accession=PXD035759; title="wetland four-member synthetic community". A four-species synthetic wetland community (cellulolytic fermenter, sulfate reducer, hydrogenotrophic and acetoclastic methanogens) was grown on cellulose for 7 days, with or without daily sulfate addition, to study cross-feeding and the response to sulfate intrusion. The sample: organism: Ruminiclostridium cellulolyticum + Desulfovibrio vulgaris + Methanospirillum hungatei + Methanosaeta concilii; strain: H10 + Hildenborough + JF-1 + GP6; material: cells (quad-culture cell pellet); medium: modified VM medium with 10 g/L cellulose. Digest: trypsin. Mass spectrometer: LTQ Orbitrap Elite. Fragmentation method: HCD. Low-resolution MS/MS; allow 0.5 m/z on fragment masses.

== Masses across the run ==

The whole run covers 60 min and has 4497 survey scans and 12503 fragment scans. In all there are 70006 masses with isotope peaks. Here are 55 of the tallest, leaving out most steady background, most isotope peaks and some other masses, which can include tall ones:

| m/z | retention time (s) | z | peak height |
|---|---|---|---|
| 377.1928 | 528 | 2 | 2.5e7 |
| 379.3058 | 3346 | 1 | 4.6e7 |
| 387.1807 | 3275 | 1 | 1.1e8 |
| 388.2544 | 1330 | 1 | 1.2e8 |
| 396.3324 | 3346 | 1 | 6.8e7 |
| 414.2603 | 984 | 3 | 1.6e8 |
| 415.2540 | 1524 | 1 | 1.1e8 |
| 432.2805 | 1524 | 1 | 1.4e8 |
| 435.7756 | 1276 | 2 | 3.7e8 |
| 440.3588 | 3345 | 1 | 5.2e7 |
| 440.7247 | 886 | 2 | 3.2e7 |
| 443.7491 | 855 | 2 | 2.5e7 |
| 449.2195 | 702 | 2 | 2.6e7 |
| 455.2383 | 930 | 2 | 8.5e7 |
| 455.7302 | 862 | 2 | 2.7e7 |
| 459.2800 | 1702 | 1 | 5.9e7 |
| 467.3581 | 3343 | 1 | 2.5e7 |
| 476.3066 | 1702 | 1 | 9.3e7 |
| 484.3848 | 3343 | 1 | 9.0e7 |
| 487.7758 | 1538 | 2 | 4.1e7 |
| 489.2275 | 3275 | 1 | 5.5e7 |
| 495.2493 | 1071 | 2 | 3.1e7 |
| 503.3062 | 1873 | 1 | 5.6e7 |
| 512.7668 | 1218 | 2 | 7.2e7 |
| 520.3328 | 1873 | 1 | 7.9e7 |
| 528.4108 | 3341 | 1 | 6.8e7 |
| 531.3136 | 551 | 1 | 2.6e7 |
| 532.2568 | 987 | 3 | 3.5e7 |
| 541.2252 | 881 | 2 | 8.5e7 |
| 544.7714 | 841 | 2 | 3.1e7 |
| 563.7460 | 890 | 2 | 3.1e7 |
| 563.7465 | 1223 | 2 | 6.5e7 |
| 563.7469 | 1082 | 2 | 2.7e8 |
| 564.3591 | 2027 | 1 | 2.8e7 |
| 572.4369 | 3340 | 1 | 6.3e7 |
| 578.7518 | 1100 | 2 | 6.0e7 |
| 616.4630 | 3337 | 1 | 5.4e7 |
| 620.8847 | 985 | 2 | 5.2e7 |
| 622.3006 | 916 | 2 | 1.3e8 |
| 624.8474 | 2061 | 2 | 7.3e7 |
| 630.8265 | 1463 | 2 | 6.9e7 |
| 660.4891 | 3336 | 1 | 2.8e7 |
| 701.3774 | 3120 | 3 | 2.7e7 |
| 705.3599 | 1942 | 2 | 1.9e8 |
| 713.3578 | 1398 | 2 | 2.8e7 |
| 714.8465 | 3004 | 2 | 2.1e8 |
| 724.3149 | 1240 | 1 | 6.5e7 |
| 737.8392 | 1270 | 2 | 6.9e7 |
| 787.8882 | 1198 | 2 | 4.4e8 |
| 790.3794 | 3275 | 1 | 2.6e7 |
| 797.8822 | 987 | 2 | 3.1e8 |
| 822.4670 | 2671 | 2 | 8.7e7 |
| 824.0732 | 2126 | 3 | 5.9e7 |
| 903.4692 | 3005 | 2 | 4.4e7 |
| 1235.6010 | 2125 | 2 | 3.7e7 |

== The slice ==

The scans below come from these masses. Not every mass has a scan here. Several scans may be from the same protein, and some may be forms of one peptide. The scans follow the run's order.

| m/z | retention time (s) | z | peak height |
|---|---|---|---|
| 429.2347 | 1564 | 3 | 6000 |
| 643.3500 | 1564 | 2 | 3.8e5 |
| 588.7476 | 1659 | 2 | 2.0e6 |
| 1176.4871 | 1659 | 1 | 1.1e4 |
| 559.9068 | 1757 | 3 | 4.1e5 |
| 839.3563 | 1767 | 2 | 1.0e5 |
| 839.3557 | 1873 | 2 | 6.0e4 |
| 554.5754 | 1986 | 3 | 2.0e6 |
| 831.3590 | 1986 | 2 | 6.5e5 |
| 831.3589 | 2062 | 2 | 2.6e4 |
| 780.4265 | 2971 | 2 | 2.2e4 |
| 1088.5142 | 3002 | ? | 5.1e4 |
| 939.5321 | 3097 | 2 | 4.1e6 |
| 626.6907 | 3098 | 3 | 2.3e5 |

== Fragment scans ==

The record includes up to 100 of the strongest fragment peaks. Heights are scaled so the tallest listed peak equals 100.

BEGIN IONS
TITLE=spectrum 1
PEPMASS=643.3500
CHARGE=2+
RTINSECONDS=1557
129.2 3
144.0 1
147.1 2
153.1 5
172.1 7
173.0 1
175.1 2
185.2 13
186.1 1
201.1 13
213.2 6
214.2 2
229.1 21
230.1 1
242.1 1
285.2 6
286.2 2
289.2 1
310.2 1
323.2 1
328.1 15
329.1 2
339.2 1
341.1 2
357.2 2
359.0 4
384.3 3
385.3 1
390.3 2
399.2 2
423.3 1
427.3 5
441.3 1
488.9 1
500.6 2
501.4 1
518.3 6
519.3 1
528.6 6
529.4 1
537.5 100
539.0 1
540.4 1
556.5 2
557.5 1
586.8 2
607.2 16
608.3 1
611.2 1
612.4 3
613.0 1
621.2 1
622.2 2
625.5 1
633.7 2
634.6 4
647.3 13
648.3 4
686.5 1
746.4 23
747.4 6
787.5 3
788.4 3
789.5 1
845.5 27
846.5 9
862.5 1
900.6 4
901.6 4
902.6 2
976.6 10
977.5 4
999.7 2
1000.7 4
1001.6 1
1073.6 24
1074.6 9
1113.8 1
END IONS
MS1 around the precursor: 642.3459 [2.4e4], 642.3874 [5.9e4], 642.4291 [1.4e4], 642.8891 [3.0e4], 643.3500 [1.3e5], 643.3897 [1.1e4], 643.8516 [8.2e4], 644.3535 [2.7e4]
Match: LVPMVVEQTNR [secure, 99%]
Source protein: ATP-dependent Clp protease proteolytic subunit (clpP, B8I8F5)
Explained peaks:
537.5 → y9++
845.5 → y7
1073.6 → y9
746.4 → y6
647.3 → y5
185.2 → a2
976.6 → y8
846.5 → y7 M+1
1074.6 → y9 M+1
518.3 → y4
213.2 → b2
747.4 → y6 M+1
634.6 → prec-H2O++
977.5 → y8 M+1
648.3 → y5 M+1
390.3 → y3
586.8 → y10++
519.3 → y4 M+1

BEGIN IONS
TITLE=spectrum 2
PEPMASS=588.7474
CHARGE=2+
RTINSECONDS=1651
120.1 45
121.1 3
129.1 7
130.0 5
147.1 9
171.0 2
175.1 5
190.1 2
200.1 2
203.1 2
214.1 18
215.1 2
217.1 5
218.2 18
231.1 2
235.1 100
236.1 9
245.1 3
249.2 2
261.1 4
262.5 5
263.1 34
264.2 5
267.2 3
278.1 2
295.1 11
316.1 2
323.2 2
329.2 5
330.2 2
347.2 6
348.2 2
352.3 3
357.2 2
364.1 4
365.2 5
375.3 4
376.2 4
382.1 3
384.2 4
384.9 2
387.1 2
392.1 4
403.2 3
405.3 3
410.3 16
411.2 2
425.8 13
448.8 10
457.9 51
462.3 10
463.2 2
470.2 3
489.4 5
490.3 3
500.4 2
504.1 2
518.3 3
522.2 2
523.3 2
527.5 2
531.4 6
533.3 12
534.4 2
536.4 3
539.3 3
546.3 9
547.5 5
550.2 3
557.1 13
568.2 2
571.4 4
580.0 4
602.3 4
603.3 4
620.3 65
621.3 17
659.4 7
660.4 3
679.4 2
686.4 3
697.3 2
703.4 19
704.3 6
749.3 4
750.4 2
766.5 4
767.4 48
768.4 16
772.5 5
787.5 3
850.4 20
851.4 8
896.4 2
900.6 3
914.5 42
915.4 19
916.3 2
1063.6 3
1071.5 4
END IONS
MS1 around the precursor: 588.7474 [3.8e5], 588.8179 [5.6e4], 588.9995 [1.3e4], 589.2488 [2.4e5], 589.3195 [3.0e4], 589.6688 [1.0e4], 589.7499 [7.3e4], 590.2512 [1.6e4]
Match: DFFM[Oxidation]SADEAK [secure, 99%]
Source protein: ATP-dependent Clp protease proteolytic subunit (clpP, B8I8F5)
Explained peaks:
235.1 → a2
620.3 → y6
457.9 → y8++
767.4 → y7
120.1 → imm F
914.5 → y8
263.1 → b2
915.4 → y8 M+1
218.2 → y2
621.3 → y6 M+1
410.3 → b3
768.4 → y7 M+1
557.1 → b4
533.3 → y5
462.3 → y4
448.8 → y8-H2O++
147.1 → y1
129.1 → y1-H2O
347.2 → y3
329.2 → y3-H2O
602.3 → y6-H2O
749.3 → y7-H2O
392.1 → b3-H2O
539.3 → b4-H2O
245.1 → b2-H2O
697.3 → b6-H2O
411.2 → b3 M+1
534.4 → y5 M+1
463.2 → y4 M+1
896.4 → y8-H2O

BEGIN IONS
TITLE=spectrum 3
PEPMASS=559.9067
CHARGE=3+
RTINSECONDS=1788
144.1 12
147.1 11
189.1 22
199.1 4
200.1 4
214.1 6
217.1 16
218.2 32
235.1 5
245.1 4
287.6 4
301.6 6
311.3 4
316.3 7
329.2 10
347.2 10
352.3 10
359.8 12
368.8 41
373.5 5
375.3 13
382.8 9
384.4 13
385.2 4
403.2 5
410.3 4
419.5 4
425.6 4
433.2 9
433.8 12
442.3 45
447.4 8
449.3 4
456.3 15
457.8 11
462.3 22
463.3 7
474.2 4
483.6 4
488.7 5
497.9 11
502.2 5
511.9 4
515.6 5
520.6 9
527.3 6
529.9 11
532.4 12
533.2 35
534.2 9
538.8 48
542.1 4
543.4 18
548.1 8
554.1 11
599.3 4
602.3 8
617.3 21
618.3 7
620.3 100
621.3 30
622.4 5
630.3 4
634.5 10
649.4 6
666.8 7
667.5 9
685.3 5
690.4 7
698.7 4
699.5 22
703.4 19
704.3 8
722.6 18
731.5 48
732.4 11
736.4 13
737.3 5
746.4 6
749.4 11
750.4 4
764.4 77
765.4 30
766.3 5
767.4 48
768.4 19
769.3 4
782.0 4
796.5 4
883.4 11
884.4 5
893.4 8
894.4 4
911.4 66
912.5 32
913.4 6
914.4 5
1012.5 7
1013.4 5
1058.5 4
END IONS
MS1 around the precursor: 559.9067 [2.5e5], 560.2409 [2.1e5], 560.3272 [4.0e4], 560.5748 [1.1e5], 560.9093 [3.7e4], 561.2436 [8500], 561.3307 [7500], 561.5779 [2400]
Against scan 2, the neutral mass is about 501.22 Da heavier. Shared peaks include that scan's y1, y2, y3, y4, y5, y6, y7 and y8++. Moved by the same mass: that scan's b2 to 764.4 (b6 here), b3 to 911.4 (b7 here), b4 to 1058.5 (b8 here).
Match: DTERDFFM[Oxidation]SADEAK [secure, 99%]
Source protein: ATP-dependent Clp protease proteolytic subunit (clpP, B8I8F5)
Explained peaks:
620.3 → y6
764.4 → b6
911.4 → b7
731.5 → y12++
767.4 → y7
533.2 → y5
218.2 → y2
912.5 → b7 M+1
765.4 → b6 M+1
621.3 → y6 M+1
189.1 → a2
462.3 → y4
617.3 → b5
768.4 → y7 M+1
217.1 → b2
456.3 → b7++
375.3 → y7-H2O++
384.4 → y7++
736.4 → a6
457.8 → y8++
749.4 → y7-H2O
147.1 → y1
554.1 → prec-H2O+++
529.9 → b8++
347.2 → y3
329.2 → y3-H2O
534.2 → y5 M+1
382.8 → b6++
447.4 → b7-H2O++
602.3 → y6-H2O
893.4 → b7-H2O
463.3 → y4 M+1
618.3 → b5 M+1
746.4 → b6-H2O
502.2 → b4
199.1 → b2-H2O
782.0 → y13++
1058.5 → b8
599.3 → b5-H2O

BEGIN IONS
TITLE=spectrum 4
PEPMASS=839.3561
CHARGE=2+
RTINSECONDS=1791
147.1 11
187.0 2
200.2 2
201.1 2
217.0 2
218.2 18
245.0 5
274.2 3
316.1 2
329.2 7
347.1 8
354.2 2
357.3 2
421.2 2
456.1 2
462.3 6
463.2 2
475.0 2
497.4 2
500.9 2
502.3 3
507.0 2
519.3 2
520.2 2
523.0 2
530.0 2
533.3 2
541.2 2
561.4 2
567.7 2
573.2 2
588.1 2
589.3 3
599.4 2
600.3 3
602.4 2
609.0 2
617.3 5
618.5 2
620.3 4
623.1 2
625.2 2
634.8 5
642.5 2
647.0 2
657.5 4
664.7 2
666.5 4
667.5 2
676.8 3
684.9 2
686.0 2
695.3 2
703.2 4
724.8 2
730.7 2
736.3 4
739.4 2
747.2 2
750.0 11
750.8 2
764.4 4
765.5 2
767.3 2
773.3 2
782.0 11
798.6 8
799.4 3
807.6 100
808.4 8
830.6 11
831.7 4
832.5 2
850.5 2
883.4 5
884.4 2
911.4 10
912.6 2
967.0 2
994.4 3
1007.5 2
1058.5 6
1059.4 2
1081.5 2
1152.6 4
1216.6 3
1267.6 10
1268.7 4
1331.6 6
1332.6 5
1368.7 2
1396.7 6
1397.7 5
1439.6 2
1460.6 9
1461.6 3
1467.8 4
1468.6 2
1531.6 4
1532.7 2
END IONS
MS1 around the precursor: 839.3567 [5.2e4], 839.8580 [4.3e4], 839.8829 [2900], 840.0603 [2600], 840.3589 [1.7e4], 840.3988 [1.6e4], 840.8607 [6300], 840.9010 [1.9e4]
The same neutral mass as scan 3, in a different charge state and at about the same time. The peaks in common include that scan's y1, y2, y3, y4, y5, y6, y7 and y13++.
Match: DTERDFFM[Oxidation]SADEAK [secure, 99%]
Source protein: ATP-dependent Clp protease proteolytic subunit (clpP, B8I8F5)
Explained peaks:
218.2 → y2
147.1 → y1
830.6 → prec-H2O++
782.0 → y13++
911.4 → b7
1460.6 → b12
347.1 → y3
329.2 → y3-H2O
462.3 → y4
1058.5 → b8
1331.6 → b11
883.4 → a7
617.3 → b5
736.3 → a6
764.4 → b6
1531.6 → b13
620.3 → y6
502.3 → b4
600.3 → b5-NH3
1216.6 → b10
589.3 → a5
463.2 → y4 M+1
533.3 → y5
217.0 → b2
602.4 → y6-H2O
912.6 → b7 M+1
767.3 → y7
1059.4 → b8 M+1
1532.7 → b13 M+1
765.5 → b6 M+1

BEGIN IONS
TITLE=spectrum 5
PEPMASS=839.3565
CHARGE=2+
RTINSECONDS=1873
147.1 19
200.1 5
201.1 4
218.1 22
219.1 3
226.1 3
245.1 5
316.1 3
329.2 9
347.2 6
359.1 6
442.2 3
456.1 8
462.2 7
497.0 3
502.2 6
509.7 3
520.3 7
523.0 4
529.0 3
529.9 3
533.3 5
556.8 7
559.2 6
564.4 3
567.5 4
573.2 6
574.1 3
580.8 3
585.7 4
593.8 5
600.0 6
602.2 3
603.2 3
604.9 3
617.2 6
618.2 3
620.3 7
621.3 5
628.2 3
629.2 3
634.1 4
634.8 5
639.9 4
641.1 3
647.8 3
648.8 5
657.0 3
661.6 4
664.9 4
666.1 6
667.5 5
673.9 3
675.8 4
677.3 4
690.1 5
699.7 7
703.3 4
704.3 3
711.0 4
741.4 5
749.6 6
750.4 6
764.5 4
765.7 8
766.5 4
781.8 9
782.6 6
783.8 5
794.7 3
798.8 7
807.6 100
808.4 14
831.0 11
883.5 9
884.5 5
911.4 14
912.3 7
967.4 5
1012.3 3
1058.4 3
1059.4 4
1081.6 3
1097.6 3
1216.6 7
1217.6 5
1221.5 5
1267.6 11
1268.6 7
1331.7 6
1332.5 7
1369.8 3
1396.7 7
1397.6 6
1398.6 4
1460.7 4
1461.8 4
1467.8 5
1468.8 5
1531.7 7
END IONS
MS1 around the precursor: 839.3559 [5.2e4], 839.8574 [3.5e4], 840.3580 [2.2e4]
The same neutral mass as scan 3, in a different charge state. Shared peaks include scan 3's b8, y1, y2, y3, y4, y5, y6 and y13++.
Match: DTERDFFM[Oxidation]SADEAK [secure, 99%]
Source protein: ATP-dependent Clp protease proteolytic subunit (clpP, B8I8F5)
Explained peaks:
218.1 → y2
147.1 → y1
911.4 → b7
831.0 → prec-NH3++
781.8 → y13++
329.2 → y3-H2O
462.2 → y4
1332.5 → y11
1531.7 → b13
1216.6 → b10
912.3 → b7 M+1
620.3 → y6
347.2 → y3
502.2 → b4
617.2 → b5
533.3 → y5
200.1 → y2-H2O
1217.6 → b10 M+1
1460.7 → b12
1058.4 → b8
602.2 → y6-H2O

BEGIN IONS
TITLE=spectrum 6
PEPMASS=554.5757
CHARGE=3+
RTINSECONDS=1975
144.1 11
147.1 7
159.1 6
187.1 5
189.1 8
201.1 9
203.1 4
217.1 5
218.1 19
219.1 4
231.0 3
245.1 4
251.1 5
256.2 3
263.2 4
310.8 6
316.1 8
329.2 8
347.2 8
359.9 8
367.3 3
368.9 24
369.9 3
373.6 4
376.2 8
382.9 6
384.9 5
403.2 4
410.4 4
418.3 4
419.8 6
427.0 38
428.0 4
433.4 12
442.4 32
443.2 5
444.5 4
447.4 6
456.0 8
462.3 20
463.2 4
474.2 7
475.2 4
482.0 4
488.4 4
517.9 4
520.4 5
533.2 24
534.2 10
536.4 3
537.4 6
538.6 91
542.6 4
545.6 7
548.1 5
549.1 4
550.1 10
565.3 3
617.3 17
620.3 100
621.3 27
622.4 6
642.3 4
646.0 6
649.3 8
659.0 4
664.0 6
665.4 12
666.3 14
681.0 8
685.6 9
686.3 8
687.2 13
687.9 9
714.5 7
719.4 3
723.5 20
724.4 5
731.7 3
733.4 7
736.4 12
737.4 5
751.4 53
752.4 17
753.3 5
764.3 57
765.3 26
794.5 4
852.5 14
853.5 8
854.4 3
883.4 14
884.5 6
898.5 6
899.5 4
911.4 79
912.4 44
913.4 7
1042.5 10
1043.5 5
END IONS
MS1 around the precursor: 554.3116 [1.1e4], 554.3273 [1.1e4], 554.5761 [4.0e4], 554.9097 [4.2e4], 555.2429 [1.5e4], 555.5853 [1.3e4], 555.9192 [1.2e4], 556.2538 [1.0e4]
Relative to scan 4, the neutral mass is about 15.99 Da lighter. The peaks in common include scan 4's b6, b7, y1, y2, y3, y4, y5 and y6. Shifted by that mass: scan 4's b8 to 1042.5, y7 to 751.4.
Match: DTERDFFMSADEAK [secure, 99%]
Source protein: ATP-dependent Clp protease proteolytic subunit (clpP, B8I8F5)
Explained peaks:
620.3 → y6
911.4 → b7
764.3 → b6
751.4 → y7
912.4 → b7 M+1
621.3 → y6 M+1
765.3 → b6 M+1
533.2 → y5
723.5 → y12++
462.3 → y4
218.1 → y2
617.3 → b5
752.4 → y7 M+1
1042.5 → b8
534.2 → y5 M+1
201.1 → y2-NH3
649.3 → b11-H2O++
456.0 → b7++
329.2 → y3-H2O
376.2 → y7++
347.2 → y3
189.1 → a2
147.1 → y1
898.5 → y8
1043.5 → b8 M+1
217.1 → b2
899.5 → y8 M+1
463.2 → y4 M+1
565.3 → b9++

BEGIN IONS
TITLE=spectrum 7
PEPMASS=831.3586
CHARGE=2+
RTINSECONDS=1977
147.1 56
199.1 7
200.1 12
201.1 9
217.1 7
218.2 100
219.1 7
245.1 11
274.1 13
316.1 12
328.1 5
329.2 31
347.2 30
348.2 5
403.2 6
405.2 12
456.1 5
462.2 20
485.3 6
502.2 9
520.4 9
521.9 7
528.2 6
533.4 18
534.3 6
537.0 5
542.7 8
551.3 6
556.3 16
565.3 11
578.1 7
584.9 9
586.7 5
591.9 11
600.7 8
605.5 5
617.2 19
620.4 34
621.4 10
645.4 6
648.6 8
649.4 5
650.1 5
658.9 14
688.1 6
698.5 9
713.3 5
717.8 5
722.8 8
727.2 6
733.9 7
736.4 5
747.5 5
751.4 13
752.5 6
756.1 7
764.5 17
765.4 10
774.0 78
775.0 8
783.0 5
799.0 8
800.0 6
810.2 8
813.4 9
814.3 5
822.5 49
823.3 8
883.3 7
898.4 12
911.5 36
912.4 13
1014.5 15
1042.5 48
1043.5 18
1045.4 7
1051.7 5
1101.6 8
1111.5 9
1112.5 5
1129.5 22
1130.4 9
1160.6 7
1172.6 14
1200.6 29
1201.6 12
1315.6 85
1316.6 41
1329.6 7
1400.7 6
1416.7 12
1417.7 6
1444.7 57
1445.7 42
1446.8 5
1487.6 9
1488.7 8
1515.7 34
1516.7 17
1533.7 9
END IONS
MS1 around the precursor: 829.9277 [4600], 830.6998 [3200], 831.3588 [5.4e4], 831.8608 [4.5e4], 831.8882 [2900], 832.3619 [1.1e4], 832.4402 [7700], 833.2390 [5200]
Same neutral mass as scan 6, at another charge and at about the same time. Recurring here: scan 6's y1, y2, y3, y4, y5, y6, y7 and y8.
Match: DTERDFFMSADEAK [secure, 99%]
Source protein: ATP-dependent Clp protease proteolytic subunit (clpP, B8I8F5)
Explained peaks:
218.2 → y2
1315.6 → b11
774.0 → y13++
1444.7 → b12
147.1 → y1
822.5 → prec-H2O++
1042.5 → b8
1445.7 → y12
911.5 → b7
620.4 → y6
1515.7 → b13
347.2 → y3
1200.6 → b10
1129.5 → b9
462.2 → y4
617.2 → b5
533.4 → y5
1043.5 → b8 M+1
764.5 → b6
1516.7 → b13 M+1
1014.5 → a8
1172.6 → a10
751.4 → y7
912.4 → b7 M+1
200.1 → y2-H2O or b2-NH3
898.4 → y8
1201.6 → b10 M+1
565.3 → b9++
621.4 → y6 M+1
765.4 → b6 M+1
1111.5 → b9-H2O
1130.4 → b9 M+1
502.2 → b4
1487.6 → a13
1101.6 → a9
1160.6 → y10
1045.4 → y9
199.1 → b2-H2O
217.1 → b2
485.3 → b4-NH3
534.3 → y5 M+1
752.5 → y7 M+1
736.4 → a6
1446.8 → y12 M+1
328.1 → b3-H2O
747.5 → b6-NH3

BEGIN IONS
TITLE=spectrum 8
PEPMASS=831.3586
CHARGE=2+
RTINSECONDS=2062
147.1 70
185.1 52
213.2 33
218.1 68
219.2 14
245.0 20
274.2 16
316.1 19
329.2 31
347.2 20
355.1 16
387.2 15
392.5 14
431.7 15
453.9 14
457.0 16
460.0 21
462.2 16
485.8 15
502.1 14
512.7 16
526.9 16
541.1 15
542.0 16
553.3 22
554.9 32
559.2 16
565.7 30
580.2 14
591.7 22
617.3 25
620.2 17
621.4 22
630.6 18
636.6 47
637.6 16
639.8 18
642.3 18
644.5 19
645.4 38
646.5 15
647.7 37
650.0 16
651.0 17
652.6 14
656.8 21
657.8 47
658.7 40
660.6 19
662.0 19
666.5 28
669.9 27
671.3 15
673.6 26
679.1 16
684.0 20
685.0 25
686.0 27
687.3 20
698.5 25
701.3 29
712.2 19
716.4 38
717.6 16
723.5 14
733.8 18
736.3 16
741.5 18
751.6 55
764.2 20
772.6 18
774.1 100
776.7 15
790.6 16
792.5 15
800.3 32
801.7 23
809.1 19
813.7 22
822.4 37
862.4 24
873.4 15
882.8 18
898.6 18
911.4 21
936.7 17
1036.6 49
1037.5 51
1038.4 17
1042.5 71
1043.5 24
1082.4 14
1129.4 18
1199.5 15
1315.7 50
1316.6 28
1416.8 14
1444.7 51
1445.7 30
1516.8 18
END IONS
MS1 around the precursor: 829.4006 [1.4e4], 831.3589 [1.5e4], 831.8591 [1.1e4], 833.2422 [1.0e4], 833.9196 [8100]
The same precursor as scan 7. Recurring here: scan 7's y2, y3, y4, y6, y7, y8, y12 and y13++.
Match: DTERDFFMSADEAK [secure, 99%]
Source protein: ATP-dependent Clp protease proteolytic subunit (clpP, B8I8F5)
Explained peaks:
774.1 → y13++
1042.5 → b8
147.1 → y1
218.1 → y2
751.6 → y7
1444.7 → b12
1315.7 → b11
822.4 → prec-H2O++
565.7 → b9++
1445.7 → y12
617.3 → b5
1043.5 → b8 M+1
911.4 → b7
347.2 → y3
1129.4 → b9
898.6 → y8
620.2 → y6
462.2 → y4

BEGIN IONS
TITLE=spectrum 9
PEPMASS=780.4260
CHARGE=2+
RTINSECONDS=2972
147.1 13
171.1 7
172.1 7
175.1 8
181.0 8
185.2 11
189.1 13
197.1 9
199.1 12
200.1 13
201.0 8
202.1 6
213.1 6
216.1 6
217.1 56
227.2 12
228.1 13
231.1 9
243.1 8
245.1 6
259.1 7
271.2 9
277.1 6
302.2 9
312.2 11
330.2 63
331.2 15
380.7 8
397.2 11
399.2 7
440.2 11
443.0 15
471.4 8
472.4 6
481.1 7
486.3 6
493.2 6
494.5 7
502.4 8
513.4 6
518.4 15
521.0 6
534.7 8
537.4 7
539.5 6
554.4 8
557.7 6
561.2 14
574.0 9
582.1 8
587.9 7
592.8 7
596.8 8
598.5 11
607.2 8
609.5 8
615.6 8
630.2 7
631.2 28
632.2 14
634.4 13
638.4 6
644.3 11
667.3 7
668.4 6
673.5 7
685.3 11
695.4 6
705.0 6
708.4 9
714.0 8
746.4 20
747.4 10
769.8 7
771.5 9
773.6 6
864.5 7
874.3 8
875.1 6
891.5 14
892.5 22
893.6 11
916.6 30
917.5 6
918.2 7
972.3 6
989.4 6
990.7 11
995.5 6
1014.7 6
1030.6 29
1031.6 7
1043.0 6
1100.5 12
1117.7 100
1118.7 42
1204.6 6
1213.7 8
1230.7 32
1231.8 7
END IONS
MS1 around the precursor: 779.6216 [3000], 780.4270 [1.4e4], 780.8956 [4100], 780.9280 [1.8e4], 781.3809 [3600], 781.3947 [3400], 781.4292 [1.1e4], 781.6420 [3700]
Match: SEIISNGIDIMVIR [secure, 99%]
Source protein: 3-isopropylmalate dehydrogenase (leuB, B8I4G2)
Explained peaks:
1117.7 → y10
330.2 → b3
217.1 → b2
1118.7 → y10 M+1
1230.7 → y11
916.6 → y8
1030.6 → y9
746.4 → y6
518.4 → y4
189.1 → a2
199.1 → b2-H2O
644.3 → b6
312.2 → b3-H2O
747.4 → y6 M+1
771.5 → prec-H2O++
302.2 → a3
271.2 → y2-NH3
175.1 → y1
1213.7 → y11-NH3
502.4 → a5
1231.8 → y11 M+1
1031.6 → y9 M+1
917.5 → y8 M+1

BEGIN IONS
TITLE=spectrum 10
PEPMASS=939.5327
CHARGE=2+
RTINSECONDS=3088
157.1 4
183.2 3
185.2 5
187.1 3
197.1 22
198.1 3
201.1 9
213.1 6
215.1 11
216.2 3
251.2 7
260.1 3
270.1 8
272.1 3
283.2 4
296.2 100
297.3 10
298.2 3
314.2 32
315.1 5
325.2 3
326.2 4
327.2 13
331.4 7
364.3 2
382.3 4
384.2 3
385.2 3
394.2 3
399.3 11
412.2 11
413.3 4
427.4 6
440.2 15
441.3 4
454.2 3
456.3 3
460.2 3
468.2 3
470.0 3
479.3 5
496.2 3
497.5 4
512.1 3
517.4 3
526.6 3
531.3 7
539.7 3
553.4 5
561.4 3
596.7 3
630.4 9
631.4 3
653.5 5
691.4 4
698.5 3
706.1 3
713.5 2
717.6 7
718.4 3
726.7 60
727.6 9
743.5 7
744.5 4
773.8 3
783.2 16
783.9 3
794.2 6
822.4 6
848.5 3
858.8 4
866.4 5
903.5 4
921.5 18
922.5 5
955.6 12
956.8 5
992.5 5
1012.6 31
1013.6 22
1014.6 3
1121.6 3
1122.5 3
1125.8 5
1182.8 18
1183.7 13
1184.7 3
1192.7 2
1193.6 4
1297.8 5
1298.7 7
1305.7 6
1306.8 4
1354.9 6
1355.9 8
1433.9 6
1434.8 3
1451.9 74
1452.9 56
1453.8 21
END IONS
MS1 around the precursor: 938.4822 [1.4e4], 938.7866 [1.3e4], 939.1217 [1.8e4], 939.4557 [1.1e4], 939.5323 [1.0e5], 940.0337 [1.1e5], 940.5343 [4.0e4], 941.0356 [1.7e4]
Match: ITVLPGDGIGPDIVAEALK [secure, 99%]
Source protein: 3-isopropylmalate dehydrogenase (leuB, B8I4G2)
Explained peaks:
296.2 → b3-H2O
1451.9 → y15
726.7 → y15++
1452.9 → y15 M+1
314.2 → b3
1012.6 → y10
1013.6 → y10 M+1
197.1 → b2-H2O
1182.8 → y12
783.2 → y16++
1183.7 → y12 M+1
955.6 → y9
399.3 → a4
215.1 → b2
630.4 → y6
743.5 → y7
531.3 → y5
331.4 → y3
1433.9 → y15-H2O
427.4 → b4
1354.9 → y14
553.4 → a6
1297.8 → y13
956.8 → y9 M+1
1125.8 → y11
744.5 → y7 M+1
631.4 → y6 M+1
187.1 → a2
848.5 → b9-H2O

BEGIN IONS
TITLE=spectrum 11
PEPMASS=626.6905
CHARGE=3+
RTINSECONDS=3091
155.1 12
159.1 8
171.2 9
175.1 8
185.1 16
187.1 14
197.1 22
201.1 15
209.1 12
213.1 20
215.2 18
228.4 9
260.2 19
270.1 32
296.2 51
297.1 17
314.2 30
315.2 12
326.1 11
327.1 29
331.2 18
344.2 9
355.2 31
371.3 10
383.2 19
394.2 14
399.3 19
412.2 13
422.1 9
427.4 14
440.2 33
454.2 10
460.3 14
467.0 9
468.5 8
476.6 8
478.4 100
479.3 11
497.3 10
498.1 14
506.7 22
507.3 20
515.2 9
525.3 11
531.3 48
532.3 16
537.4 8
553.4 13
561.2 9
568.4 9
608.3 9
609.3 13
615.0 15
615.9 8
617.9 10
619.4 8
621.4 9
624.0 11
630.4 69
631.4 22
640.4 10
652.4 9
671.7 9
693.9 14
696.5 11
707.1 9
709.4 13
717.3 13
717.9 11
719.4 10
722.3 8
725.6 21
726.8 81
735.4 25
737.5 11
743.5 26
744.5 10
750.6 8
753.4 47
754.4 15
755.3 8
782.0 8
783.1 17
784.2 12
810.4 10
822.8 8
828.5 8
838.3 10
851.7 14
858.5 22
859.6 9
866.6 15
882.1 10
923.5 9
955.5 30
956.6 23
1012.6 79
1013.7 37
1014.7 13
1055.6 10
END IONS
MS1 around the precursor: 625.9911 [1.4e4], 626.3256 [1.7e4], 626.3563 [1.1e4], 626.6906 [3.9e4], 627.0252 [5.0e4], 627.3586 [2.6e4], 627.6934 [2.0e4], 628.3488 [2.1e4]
The same neutral mass as scan 10, at another charge and at about the same time. The peaks in common include that scan's y3, y5, y6, y7, y9, y10, y15++ and y16++.
Match: ITVLPGDGIGPDIVAEALK [secure, 99%]
Source protein: 3-isopropylmalate dehydrogenase (leuB, B8I4G2)
Explained peaks:
478.4 → y9++
726.8 → y15++
1012.6 → y10
630.4 → y6
296.2 → b3-H2O
531.3 → y5
753.4 → b8
1013.7 → y10 M+1
314.2 → b3
955.5 → y9
743.5 → y7
735.4 → b8-H2O
956.6 → y9 M+1
631.4 → y6 M+1
858.5 → y8
197.1 → b2-H2O
260.2 → y2
215.2 → b2
331.2 → y3
783.1 → y16++
532.3 → y5 M+1
754.4 → b8 M+1
866.6 → b9 or b18++
460.3 → y4
187.1 → a2
696.5 → b7
744.5 → y7 M+1
923.5 → b10
568.4 → b12++
859.6 → y8 M+1

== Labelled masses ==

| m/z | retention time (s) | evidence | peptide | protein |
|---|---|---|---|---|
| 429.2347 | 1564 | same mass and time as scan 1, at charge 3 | LVPMVVEQTNR | clpP |
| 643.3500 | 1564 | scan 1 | LVPMVVEQTNR | clpP |
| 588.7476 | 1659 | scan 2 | DFFM[Oxidation]SADEAK | clpP |
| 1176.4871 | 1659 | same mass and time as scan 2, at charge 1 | DFFM[Oxidation]SADEAK | clpP |
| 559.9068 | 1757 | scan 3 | DTERDFFM[Oxidation]SADEAK | clpP |
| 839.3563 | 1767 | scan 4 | DTERDFFM[Oxidation]SADEAK | clpP |
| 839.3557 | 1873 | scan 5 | DTERDFFM[Oxidation]SADEAK | clpP |
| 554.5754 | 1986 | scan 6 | DTERDFFMSADEAK | clpP |
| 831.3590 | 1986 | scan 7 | DTERDFFMSADEAK | clpP |
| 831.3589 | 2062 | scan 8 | DTERDFFMSADEAK | clpP |
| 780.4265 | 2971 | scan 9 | SEIISNGIDIMVIR | leuB |
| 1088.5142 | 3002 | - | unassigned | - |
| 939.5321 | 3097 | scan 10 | ITVLPGDGIGPDIVAEALK | leuB |
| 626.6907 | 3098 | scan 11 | ITVLPGDGIGPDIVAEALK | leuB |

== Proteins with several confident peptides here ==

- Scans 1, 2, 3, 4, 5, 6, 7 and 8: 3 peptides of ATP-dependent Clp protease proteolytic subunit (clpP, B8I8F5). These scans cover residues 3-13 and 168-181 of its 194 residues.
- Scans 9, 10 and 11: 2 peptides of 3-isopropylmalate dehydrogenase (leuB, B8I4G2). These scans cover residues 5-23 and 122-135 of its 356 residues.